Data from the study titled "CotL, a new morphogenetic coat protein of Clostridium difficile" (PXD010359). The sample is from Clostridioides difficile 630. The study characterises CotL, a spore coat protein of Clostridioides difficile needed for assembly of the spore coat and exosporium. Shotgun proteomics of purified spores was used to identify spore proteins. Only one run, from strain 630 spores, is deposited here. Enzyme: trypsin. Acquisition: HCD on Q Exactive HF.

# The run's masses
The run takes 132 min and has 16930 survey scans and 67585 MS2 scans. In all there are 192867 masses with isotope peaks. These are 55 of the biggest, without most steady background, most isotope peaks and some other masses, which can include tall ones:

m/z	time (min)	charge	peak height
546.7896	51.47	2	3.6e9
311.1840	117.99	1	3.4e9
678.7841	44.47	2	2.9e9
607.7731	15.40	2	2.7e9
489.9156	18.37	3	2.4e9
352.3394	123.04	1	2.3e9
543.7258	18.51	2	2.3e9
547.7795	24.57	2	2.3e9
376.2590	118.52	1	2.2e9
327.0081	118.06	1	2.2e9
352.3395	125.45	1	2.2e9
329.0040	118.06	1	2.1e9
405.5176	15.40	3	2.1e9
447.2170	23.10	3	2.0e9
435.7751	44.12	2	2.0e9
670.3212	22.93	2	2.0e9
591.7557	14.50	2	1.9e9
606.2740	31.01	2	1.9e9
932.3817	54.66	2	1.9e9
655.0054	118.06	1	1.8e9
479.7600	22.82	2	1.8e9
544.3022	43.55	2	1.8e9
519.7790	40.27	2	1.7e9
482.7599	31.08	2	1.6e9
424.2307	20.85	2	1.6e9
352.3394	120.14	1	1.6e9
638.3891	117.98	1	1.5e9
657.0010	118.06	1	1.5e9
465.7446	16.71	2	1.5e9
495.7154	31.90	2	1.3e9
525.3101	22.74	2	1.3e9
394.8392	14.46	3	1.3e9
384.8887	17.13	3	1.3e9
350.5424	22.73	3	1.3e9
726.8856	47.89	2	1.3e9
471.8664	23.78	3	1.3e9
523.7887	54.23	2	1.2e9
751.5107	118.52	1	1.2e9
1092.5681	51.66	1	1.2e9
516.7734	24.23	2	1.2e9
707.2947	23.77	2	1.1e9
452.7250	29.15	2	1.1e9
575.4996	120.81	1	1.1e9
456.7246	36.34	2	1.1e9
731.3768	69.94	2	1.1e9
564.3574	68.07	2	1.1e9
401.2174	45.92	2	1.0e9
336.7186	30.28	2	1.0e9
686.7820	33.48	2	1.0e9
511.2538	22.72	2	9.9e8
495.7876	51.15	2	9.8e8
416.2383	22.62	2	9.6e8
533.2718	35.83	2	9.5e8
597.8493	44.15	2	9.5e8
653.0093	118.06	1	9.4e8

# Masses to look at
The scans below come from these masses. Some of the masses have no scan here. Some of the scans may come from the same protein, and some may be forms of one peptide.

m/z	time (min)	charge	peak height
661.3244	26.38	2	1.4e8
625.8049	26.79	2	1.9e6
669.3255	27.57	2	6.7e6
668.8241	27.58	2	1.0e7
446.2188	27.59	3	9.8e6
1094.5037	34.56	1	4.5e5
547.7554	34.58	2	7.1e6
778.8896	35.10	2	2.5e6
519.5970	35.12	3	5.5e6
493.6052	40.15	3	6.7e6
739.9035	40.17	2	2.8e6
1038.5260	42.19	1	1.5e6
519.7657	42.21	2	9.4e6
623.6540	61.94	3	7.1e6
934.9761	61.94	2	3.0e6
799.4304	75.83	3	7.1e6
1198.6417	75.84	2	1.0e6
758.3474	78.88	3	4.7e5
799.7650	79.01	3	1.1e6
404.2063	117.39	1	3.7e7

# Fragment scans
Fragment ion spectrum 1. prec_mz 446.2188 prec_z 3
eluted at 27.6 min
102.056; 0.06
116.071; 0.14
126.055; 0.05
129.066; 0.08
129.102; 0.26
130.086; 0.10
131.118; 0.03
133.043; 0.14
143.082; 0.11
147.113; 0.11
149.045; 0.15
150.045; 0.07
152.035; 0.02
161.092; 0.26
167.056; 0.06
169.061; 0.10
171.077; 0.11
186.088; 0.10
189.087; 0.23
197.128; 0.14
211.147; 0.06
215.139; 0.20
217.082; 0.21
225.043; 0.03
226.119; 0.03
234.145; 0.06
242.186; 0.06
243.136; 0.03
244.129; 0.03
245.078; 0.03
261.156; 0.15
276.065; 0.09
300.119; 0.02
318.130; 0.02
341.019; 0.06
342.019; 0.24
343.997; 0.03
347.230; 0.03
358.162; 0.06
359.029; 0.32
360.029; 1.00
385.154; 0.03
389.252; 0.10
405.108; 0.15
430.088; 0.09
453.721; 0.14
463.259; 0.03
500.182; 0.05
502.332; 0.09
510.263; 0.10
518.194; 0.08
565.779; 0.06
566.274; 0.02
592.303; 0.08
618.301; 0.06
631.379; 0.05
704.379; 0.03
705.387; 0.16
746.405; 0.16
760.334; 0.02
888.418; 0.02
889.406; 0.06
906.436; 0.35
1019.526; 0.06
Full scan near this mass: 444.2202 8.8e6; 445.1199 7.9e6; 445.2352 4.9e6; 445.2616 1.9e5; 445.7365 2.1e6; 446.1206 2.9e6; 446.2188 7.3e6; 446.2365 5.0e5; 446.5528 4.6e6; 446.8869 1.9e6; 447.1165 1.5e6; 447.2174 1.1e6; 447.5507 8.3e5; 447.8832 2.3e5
Proposed sequence: TSEIC[+57.0215]DELKNK
Conf.: 0.99
Source protein: Glycerol kinase (glpK2, Q18BQ0)
Annotated peaks:
- 102.056: imm E
- 129.102: y1-H2O
- 130.086: y1-NH3
- 133.043: imm C(cam)
- 147.113: y1
- 161.092: a2
- 171.077: b2-H2O
- 189.087: b2
- 244.129: y2-NH3
- 261.156: y2
- 300.119: b3-H2O
- 318.130: b3
- 358.162: internal DEL
- 389.252: y3
- 405.108: internal C[+57.0215]DE
- 453.721: y7²⁺
- 502.332: y4
- 510.263: y8²⁺
- 518.194: internal EIC[+57.0215]D
- 565.779: y9-H2O²⁺
- 566.274: y9-NH3²⁺
- 618.301: y10²⁺
- 631.379: y5
- 746.405: y6
- 888.418: y7-H2O
- 889.406: y7-NH3
- 906.436: y7
- 1019.526: y8

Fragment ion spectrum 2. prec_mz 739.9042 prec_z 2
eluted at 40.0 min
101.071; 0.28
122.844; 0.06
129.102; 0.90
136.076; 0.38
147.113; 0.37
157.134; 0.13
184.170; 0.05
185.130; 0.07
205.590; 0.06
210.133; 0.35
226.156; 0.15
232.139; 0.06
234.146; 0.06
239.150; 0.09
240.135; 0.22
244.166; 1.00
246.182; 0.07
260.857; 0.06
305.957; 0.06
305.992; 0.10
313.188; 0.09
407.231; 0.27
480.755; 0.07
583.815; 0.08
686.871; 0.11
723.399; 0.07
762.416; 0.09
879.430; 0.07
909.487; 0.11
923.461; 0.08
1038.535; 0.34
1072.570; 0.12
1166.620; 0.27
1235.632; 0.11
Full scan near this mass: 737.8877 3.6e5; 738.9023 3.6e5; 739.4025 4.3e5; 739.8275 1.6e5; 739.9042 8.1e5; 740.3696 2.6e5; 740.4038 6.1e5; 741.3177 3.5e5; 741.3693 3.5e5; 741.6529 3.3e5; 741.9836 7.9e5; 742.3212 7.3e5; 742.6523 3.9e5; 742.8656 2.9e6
Proposed sequence: IAQKEFNQIYPK
Conf.: 0.99
Source protein: Glycerol kinase (glpK2, Q18BQ0)
Annotated peaks:
- 101.071: imm Q
- 129.102: y1-H2O
- 136.076: imm Y
- 147.113: y1
- 157.134: a2
- 185.130: b2
- 226.156: y2-H2O
- 244.166: y2
- 313.188: b3
- 407.231: y3
- 583.815: y9²⁺
- 762.416: y6
- 909.487: y7
- 1038.535: y8
- 1072.570: b9
- 1166.620: y9
- 1235.632: b10

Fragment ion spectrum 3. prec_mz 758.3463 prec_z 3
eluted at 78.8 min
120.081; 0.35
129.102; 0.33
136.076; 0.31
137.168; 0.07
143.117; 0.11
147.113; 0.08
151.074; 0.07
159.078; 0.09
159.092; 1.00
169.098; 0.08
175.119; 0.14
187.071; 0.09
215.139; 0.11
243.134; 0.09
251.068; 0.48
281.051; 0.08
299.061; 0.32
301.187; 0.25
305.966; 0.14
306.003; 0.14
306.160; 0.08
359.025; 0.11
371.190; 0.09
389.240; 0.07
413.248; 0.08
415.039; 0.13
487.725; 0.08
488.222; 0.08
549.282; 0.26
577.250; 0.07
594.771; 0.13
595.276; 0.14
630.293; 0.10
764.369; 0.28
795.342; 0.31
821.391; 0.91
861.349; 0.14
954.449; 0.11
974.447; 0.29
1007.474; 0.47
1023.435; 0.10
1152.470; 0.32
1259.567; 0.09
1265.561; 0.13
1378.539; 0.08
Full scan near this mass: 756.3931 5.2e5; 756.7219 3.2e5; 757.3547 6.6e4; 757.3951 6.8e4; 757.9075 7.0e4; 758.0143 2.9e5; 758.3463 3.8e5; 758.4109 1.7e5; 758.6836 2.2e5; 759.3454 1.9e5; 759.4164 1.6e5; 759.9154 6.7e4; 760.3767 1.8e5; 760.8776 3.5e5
Proposed sequence: AGWVEHDPMEIWGSQSGVMR as its M+1 isotope
Conf.: 0.90
Source protein: Glycerol kinase (glpK2, Q18BQ0)
Annotated peaks:
- 159.092: imm W
- 175.119: y1
- 215.139: internal EI-CO
- 243.134: internal EI
- 306.160: y2
- 549.282: y5
- 764.369: y7
- 795.342: b7
- 821.391: y8
- 1007.474: y9
- 1023.435: b9
- 1152.470: b10
- 1265.561: b11

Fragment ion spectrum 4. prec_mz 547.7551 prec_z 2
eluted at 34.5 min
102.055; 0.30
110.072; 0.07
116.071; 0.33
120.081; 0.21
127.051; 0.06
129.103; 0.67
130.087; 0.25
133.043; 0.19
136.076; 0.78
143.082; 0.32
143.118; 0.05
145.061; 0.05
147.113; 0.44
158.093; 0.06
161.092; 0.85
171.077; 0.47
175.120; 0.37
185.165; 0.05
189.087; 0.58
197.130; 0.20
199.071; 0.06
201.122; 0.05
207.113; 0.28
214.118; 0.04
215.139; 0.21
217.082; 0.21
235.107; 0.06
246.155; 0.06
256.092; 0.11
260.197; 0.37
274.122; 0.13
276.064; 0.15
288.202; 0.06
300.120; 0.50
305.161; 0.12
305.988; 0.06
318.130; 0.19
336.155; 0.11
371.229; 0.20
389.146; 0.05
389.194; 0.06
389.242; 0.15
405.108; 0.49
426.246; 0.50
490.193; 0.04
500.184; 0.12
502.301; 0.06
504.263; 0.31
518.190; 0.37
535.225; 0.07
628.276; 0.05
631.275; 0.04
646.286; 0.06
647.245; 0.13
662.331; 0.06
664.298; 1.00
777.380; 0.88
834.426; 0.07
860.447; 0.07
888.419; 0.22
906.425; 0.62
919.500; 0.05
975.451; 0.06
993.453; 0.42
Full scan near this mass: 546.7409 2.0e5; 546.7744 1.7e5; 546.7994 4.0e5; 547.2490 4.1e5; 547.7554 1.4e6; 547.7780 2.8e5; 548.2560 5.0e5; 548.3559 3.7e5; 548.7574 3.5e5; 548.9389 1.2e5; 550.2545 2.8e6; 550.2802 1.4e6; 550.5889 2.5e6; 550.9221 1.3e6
Against scan 1, the neutral mass is about 242.14 Da lighter. Shared peaks include that scan's b2, b3 and y1. Moved by the same mass: scan 1's y4 to 260.197 (y2 here), y5 to 389.242 (y3 here), y6 to 504.263 (y4 here), y7 to 664.298 (y5 here), y8 to 777.380 (y6 here).
Proposed sequence: TSEIC[+57.0215]DELK
Conf.: 0.99
Source protein: Glycerol kinase (glpK2, Q18BQ0)
Annotated peaks:
- 102.055: imm E
- 129.103: y1-H2O
- 130.087: y1-NH3
- 133.043: imm C(cam)
- 147.113: y1
- 161.092: a2
- 171.077: b2-H2O
- 189.087: b2
- 199.071: internal SE-H2O
- 217.082: internal SE
- 260.197: y2
- 274.122: internal IC[+57.0215]
- 276.064: internal C[+57.0215]D
- 300.120: b3-H2O
- 318.130: b3
- 371.229: y3-H2O
- 389.146: internal IC[+57.0215]D
- 389.194: y6²⁺
- 389.242: y3
- 405.108: internal C[+57.0215]DE
- 504.263: y4
- 518.190: internal EIC[+57.0215]D
- 646.286: y5-H2O
- 664.298: y5
- 777.380: y6
- 888.419: y7-H2O
- 906.425: y7
- 975.451: y8-H2O
- 993.453: y8

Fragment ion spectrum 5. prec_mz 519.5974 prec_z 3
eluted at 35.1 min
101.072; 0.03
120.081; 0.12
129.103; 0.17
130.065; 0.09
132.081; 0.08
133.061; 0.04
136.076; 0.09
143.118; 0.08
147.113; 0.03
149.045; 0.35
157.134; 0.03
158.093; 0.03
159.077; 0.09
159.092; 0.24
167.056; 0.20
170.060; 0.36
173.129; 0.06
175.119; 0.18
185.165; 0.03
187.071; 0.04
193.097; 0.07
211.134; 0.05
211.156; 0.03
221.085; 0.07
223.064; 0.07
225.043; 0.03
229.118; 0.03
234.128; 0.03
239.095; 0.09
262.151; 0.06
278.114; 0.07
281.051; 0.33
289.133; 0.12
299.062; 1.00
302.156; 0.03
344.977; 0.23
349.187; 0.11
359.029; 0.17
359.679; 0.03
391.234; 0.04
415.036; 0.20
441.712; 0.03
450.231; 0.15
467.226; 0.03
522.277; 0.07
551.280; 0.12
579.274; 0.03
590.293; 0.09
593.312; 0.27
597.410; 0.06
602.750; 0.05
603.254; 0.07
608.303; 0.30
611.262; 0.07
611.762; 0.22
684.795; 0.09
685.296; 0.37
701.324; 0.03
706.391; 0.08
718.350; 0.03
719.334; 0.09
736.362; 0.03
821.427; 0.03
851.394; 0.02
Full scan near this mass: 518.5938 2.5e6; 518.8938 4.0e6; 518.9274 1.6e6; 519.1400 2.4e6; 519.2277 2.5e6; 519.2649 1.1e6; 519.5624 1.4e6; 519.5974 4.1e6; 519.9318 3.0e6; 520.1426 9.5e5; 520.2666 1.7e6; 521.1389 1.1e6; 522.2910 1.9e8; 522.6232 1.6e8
Proposed sequence: KYVMALDQGTTSSR
Conf.: 0.99
Source protein: Glycerol kinase (glpK2, Q18BQ0)
Annotated peaks:
- 101.072: imm Q
- 136.076: imm Y
- 158.093: y1-NH3
- 175.119: y1
- 262.151: y2
- 302.156: internal VMA
- 349.187: y3
- 359.679: y7-H2O²⁺
- 391.234: b3
- 450.231: y4
- 522.277: b4
- 551.280: y5
- 590.293: y6-H2O
- 593.312: b5
- 608.303: y6
- 706.391: b6
- 718.350: y7-H2O
- 719.334: y7-NH3
- 736.362: y7
- 821.427: b7
- 851.394: y8

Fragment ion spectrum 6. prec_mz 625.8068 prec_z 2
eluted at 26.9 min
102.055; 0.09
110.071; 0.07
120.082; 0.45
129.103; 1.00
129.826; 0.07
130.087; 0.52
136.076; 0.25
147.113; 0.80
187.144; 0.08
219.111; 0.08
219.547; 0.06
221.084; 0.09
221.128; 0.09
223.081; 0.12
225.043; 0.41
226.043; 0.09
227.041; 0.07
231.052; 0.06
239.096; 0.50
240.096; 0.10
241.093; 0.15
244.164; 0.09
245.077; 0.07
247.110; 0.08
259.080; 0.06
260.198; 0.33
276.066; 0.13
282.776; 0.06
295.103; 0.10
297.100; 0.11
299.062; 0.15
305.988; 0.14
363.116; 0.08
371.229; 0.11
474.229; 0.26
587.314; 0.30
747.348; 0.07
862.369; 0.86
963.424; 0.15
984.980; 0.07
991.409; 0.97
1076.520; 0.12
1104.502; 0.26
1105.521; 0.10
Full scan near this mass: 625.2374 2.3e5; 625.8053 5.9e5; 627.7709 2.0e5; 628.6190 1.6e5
Compared with scan 4, the neutral mass is about 156.10 Da heavier. Recurring here: that scan's y1 and y2. Moved by the same mass: that scan's b3 to 474.229 (b4 here).
Proposed sequence: RTSEIC[+57.0215]DELK
Conf.: 0.99
Source protein: Glycerol kinase (glpK2, Q18BQ0)
Annotated peaks:
- 102.055: imm E
- 129.103: y1-H2O
- 130.087: y1-NH3
- 147.113: y1
- 245.077: internal DE
- 260.198: y2
- 276.066: internal C[+57.0215]D
- 371.229: y3-H2O
- 474.229: b4
- 587.314: b5
- 747.348: b6
- 862.369: b7
- 963.424: a8
- 991.409: b8
- 1104.502: b9

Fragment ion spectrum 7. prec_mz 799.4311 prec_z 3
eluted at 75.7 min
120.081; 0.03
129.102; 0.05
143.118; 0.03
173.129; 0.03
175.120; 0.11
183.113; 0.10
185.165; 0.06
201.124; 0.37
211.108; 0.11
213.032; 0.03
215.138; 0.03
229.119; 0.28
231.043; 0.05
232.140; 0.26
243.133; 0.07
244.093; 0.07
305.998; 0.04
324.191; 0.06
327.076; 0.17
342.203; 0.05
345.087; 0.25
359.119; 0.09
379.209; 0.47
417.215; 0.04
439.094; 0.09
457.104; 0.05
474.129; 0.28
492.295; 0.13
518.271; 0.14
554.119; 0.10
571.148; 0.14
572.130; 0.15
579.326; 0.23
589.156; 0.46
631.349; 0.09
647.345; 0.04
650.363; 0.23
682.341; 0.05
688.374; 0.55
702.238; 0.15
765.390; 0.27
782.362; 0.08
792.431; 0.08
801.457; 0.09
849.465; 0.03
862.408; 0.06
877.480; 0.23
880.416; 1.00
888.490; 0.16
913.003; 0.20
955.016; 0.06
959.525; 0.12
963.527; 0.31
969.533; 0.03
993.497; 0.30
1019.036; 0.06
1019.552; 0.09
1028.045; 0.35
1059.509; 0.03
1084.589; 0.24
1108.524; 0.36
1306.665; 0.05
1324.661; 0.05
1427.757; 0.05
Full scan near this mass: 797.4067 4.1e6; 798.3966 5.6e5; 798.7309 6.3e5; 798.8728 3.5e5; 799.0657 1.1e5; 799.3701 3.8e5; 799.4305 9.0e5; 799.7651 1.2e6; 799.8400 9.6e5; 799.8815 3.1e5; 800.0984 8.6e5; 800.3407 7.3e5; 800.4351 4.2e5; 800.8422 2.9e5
Proposed sequence: EVIETAGIRPEEIASIGITNQR
Conf.: 0.99
Source protein: Glycerol kinase (glpK2, Q18BQ0)
Annotated peaks:
- 175.120: y1
- 201.124: a2
- 211.108: b2-H2O
- 215.138: internal IT
- 229.119: b2
- 243.133: internal IE
- 324.191: b3-H2O
- 342.203: b3
- 417.215: y3
- 518.271: y4
- 631.349: y5
- 682.341: b7-H2O
- 688.374: y6
- 792.431: y14²⁺
- 801.457: y7
- 877.480: y16²⁺
- 888.490: y8
- 913.003: y17²⁺
- 955.016: y18-NH3²⁺
- 959.525: y9
- 963.527: y18²⁺
- 969.533: b9
- 1019.036: y19-H2O²⁺
- 1028.045: y19²⁺
- 1084.589: y20²⁺
- 1306.665: b12-H2O
- 1324.661: b12
- 1427.757: y13
Probably co-isolated: C[+57.0215]SNEDIDDASIFGR (2+), giving y2 232.140, y3 379.209, y4 492.295, y5 579.326, y6 650.363, y7 765.390, y8 880.416, y9 993.497, y10 1108.524

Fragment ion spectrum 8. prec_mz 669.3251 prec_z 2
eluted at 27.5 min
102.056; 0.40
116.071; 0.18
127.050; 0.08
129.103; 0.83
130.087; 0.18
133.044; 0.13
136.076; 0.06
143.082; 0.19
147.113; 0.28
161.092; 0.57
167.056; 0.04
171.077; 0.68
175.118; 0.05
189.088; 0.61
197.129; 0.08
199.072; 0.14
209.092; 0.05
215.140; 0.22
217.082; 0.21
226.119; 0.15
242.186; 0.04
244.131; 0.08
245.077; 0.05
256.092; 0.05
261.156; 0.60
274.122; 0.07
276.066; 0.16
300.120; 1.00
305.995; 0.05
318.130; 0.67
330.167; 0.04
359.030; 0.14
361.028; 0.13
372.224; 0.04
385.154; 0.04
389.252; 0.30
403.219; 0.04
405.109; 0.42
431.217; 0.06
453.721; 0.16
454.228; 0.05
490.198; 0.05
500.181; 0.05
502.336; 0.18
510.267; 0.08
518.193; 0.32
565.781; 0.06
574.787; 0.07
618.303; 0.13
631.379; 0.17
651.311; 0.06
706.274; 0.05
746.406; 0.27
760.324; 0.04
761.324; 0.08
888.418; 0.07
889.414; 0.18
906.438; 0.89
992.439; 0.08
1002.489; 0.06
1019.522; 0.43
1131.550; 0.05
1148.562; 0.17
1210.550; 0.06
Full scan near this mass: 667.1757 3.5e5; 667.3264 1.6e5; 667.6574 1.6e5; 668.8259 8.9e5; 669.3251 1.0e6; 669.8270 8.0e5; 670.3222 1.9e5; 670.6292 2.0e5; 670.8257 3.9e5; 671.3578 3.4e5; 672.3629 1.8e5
Proposed sequence: TSEIC[+57.0215]DELKNK as its M+1 isotope
Conf.: 0.99
Source protein: Glycerol kinase (glpK2, Q18BQ0)
Annotated peaks:
- 102.056: imm E
- 129.103: y1-H2O
- 130.087: y1-NH3
- 133.044: imm C(cam)
- 147.113: y1
- 161.092: a2
- 171.077: b2-H2O
- 189.088: b2
- 199.072: internal SE-H2O
- 217.082: internal SE
- 242.186: internal LK
- 244.131: y2-NH3
- 245.077: internal DE
- 261.156: y2
- 274.122: internal IC[+57.0215]
- 276.066: internal C[+57.0215]D
- 300.120: b3-H2O
- 318.130: b3
- 330.167: internal SEI
- 372.224: y3-NH3
- 389.252: y3
- 403.219: a4
- 405.109: internal C[+57.0215]DE
- 431.217: b4
- 453.721: y7²⁺
- 490.198: internal SEIC[+57.0215]
- 502.336: y4
- 510.267: y8²⁺
- 518.193: internal EIC[+57.0215]D
- 565.781: y9-H2O²⁺
- 574.787: y9²⁺
- 618.303: y10²⁺
- 631.379: y5
- 706.274: b6
- 746.406: y6
- 889.414: y7-NH3
- 906.438: y7
- 1002.489: y8-NH3
- 1019.522: y8
- 1148.562: y9

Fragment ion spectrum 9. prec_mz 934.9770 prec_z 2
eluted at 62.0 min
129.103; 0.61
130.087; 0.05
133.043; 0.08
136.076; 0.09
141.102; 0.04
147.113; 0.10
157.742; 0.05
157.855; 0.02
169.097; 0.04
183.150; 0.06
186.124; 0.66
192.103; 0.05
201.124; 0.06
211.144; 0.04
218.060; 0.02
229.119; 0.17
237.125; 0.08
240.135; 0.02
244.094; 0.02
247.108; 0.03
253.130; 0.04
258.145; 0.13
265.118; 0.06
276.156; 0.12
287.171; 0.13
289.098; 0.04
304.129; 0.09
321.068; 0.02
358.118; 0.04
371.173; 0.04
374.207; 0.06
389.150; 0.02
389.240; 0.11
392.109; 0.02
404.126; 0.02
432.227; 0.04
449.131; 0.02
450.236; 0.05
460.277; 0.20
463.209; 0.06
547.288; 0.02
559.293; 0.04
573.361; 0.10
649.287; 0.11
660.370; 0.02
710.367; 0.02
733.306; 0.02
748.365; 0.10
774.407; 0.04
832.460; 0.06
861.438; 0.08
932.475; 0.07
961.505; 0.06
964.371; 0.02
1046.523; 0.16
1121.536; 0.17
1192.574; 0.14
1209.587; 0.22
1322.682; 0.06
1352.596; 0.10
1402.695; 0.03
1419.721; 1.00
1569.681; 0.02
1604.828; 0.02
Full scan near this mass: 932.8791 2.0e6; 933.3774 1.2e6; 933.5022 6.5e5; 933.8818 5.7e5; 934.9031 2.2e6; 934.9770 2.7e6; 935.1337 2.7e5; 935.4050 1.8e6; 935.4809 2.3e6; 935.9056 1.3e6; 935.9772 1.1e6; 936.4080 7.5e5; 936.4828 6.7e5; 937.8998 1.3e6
Proposed sequence: YTGKPIYNAIVWQC[+57.0215]R
Conf.: 0.99
Source protein: Glycerol kinase (glpK2, Q18BQ0)
Annotated peaks:
- 133.043: imm C(cam)
- 136.076: imm Y
- 183.150: internal PI-CO
- 186.124: internal GK
- 211.144: internal PI
- 237.125: a2
- 247.108: b2-H2O
- 265.118: b2
- 287.171: internal TGK
- 289.098: internal QC[+57.0215]
- 304.129: b3-H2O
- 374.207: internal PIY
- 432.227: b4-H2O
- 450.236: b4
- 463.209: y3
- 547.288: b5
- 649.287: y4
- 660.370: b6
- 710.367: y11²⁺
- 748.365: y5
- 774.407: y12²⁺
- 861.438: y6
- 932.475: y7
- 1046.523: y8
- 1192.574: y9-NH3
- 1209.587: y9
- 1322.682: y10
- 1402.695: y11-NH3
- 1419.721: y11
- 1604.828: y13
Probably co-isolated: LDAGC[+57.0215]C[+57.0215]AC[+57.0215]EC[+57.0215]VLAIEK (2+), giving y1 147.113, b2 229.119, y2 276.156, y3 389.240, y4 460.277, y5 573.361, y7 832.460, y8 961.505, y9 1121.536, y11 1352.596

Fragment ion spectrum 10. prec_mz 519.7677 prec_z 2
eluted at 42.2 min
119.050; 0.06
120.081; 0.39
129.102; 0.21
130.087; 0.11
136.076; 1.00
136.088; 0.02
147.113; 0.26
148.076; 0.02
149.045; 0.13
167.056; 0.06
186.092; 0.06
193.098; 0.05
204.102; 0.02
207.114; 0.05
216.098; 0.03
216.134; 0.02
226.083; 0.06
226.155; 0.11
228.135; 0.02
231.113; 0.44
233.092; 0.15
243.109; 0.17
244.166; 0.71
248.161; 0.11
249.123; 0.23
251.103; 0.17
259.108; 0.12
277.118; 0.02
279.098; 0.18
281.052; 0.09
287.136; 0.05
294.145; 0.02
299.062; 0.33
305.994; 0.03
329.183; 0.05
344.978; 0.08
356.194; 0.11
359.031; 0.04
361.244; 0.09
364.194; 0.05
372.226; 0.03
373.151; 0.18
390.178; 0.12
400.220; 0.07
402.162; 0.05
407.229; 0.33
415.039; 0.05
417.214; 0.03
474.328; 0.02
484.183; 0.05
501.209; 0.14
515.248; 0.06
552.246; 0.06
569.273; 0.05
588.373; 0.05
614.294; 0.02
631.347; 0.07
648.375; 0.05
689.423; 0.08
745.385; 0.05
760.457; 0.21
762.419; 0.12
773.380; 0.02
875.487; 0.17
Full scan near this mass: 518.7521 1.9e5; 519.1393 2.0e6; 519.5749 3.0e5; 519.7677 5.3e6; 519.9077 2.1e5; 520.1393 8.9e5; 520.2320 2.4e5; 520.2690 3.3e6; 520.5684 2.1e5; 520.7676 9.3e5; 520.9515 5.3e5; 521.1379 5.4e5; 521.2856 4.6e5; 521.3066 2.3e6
Compared with scan 2, the neutral mass is about 440.27 Da lighter. Recurring here: scan 2's y1, y2, y3 and y6.
Proposed sequence: EFNQIYPK
Conf.: 0.90
Source protein: Glycerol kinase (glpK2, Q18BQ0)
Annotated peaks:
- 120.081: imm F
- 129.102: y1-H2O
- 130.087: y1-NH3
- 136.076: imm Y
- 147.113: y1
- 226.155: y2-H2O
- 243.109: internal NQ
- 244.166: y2
- 249.123: a2
- 259.108: b2-H2O
- 277.118: b2
- 356.194: internal NQI
- 373.151: b3-H2O
- 390.178: internal FNQ
- 407.229: y3
- 501.209: b4-H2O
- 614.294: b5-H2O
- 631.347: y5-NH3
- 648.375: y5
- 745.385: y6-NH3
- 762.419: y6
Probably co-isolated: YDATNIITK (2+), giving y2 248.161, b2 279.098, y3 361.244, y4 474.328, y5 588.373, y6 689.423, y7 760.457, y8 875.487

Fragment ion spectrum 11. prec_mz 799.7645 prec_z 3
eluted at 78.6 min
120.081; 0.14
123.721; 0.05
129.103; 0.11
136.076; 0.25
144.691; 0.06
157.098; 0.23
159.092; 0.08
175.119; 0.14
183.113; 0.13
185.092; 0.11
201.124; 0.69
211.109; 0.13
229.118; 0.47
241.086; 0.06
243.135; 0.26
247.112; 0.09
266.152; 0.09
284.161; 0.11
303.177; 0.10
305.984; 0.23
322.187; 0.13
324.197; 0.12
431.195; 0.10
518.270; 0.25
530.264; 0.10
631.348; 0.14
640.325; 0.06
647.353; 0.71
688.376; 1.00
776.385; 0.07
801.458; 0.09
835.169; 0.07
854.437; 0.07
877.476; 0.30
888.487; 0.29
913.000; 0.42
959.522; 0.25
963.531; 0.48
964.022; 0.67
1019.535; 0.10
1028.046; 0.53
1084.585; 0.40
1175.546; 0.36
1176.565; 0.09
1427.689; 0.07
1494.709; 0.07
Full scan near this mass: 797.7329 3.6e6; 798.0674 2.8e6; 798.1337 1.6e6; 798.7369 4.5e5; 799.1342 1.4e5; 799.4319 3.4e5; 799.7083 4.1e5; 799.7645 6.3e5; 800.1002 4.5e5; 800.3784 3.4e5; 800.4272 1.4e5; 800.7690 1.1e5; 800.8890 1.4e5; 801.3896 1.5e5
Proposed sequence: EVIETAGIRPEEIASIGITNQR as its M+1 isotope
Conf.: 0.99
Source protein: Glycerol kinase (glpK2, Q18BQ0)
Annotated peaks:
- 175.119: y1
- 201.124: a2
- 211.109: b2-H2O
- 229.118: b2
- 243.135: internal IE
- 303.177: y2
- 518.270: y4
- 631.348: y5
- 688.376: y6
- 801.458: y7
- 877.476: y16²⁺
- 888.487: y8
- 913.000: y17²⁺
- 959.522: y9
- 963.531: y18²⁺
- 1019.535: y19-NH3²⁺
- 1028.046: y19²⁺
- 1084.585: y20²⁺

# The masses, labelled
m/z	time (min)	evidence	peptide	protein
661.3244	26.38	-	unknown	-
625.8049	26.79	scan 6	RTSEIC[+57.0215]DELK	glpK2
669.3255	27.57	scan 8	TSEIC[+57.0215]DELKNK as its M+1 isotope	glpK2
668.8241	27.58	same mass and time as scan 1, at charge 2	TSEIC[+57.0215]DELKNK	glpK2
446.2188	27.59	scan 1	TSEIC[+57.0215]DELKNK	glpK2
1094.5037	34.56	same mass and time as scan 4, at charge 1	TSEIC[+57.0215]DELK	glpK2
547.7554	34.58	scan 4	TSEIC[+57.0215]DELK	glpK2
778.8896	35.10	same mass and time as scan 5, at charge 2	KYVMALDQGTTSSR	glpK2
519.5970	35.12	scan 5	KYVMALDQGTTSSR	glpK2
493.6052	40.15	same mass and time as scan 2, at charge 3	IAQKEFNQIYPK	glpK2
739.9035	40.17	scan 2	IAQKEFNQIYPK	glpK2
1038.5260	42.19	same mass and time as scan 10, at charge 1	EFNQIYPK	glpK2
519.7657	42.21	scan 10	EFNQIYPK	glpK2
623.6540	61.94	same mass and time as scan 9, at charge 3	YTGKPIYNAIVWQC[+57.0215]R	glpK2
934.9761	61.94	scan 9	YTGKPIYNAIVWQC[+57.0215]R	glpK2
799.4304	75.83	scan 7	EVIETAGIRPEEIASIGITNQR	glpK2
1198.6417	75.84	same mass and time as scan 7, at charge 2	EVIETAGIRPEEIASIGITNQR	glpK2
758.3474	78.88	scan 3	AGWVEHDPMEIWGSQSGVMR as its M+1 isotope	glpK2
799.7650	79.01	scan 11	EVIETAGIRPEEIASIGITNQR as its M+1 isotope	glpK2
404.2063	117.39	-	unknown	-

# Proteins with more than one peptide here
- Scans 1, 2, 3, 4, 5, 6, 7, 8, 9, 10 and 11: 9 peptides of Glycerol kinase (glpK2, Q18BQ0). These scans cover residues 4-17, 30-83 and 92-118 of its 504 residues.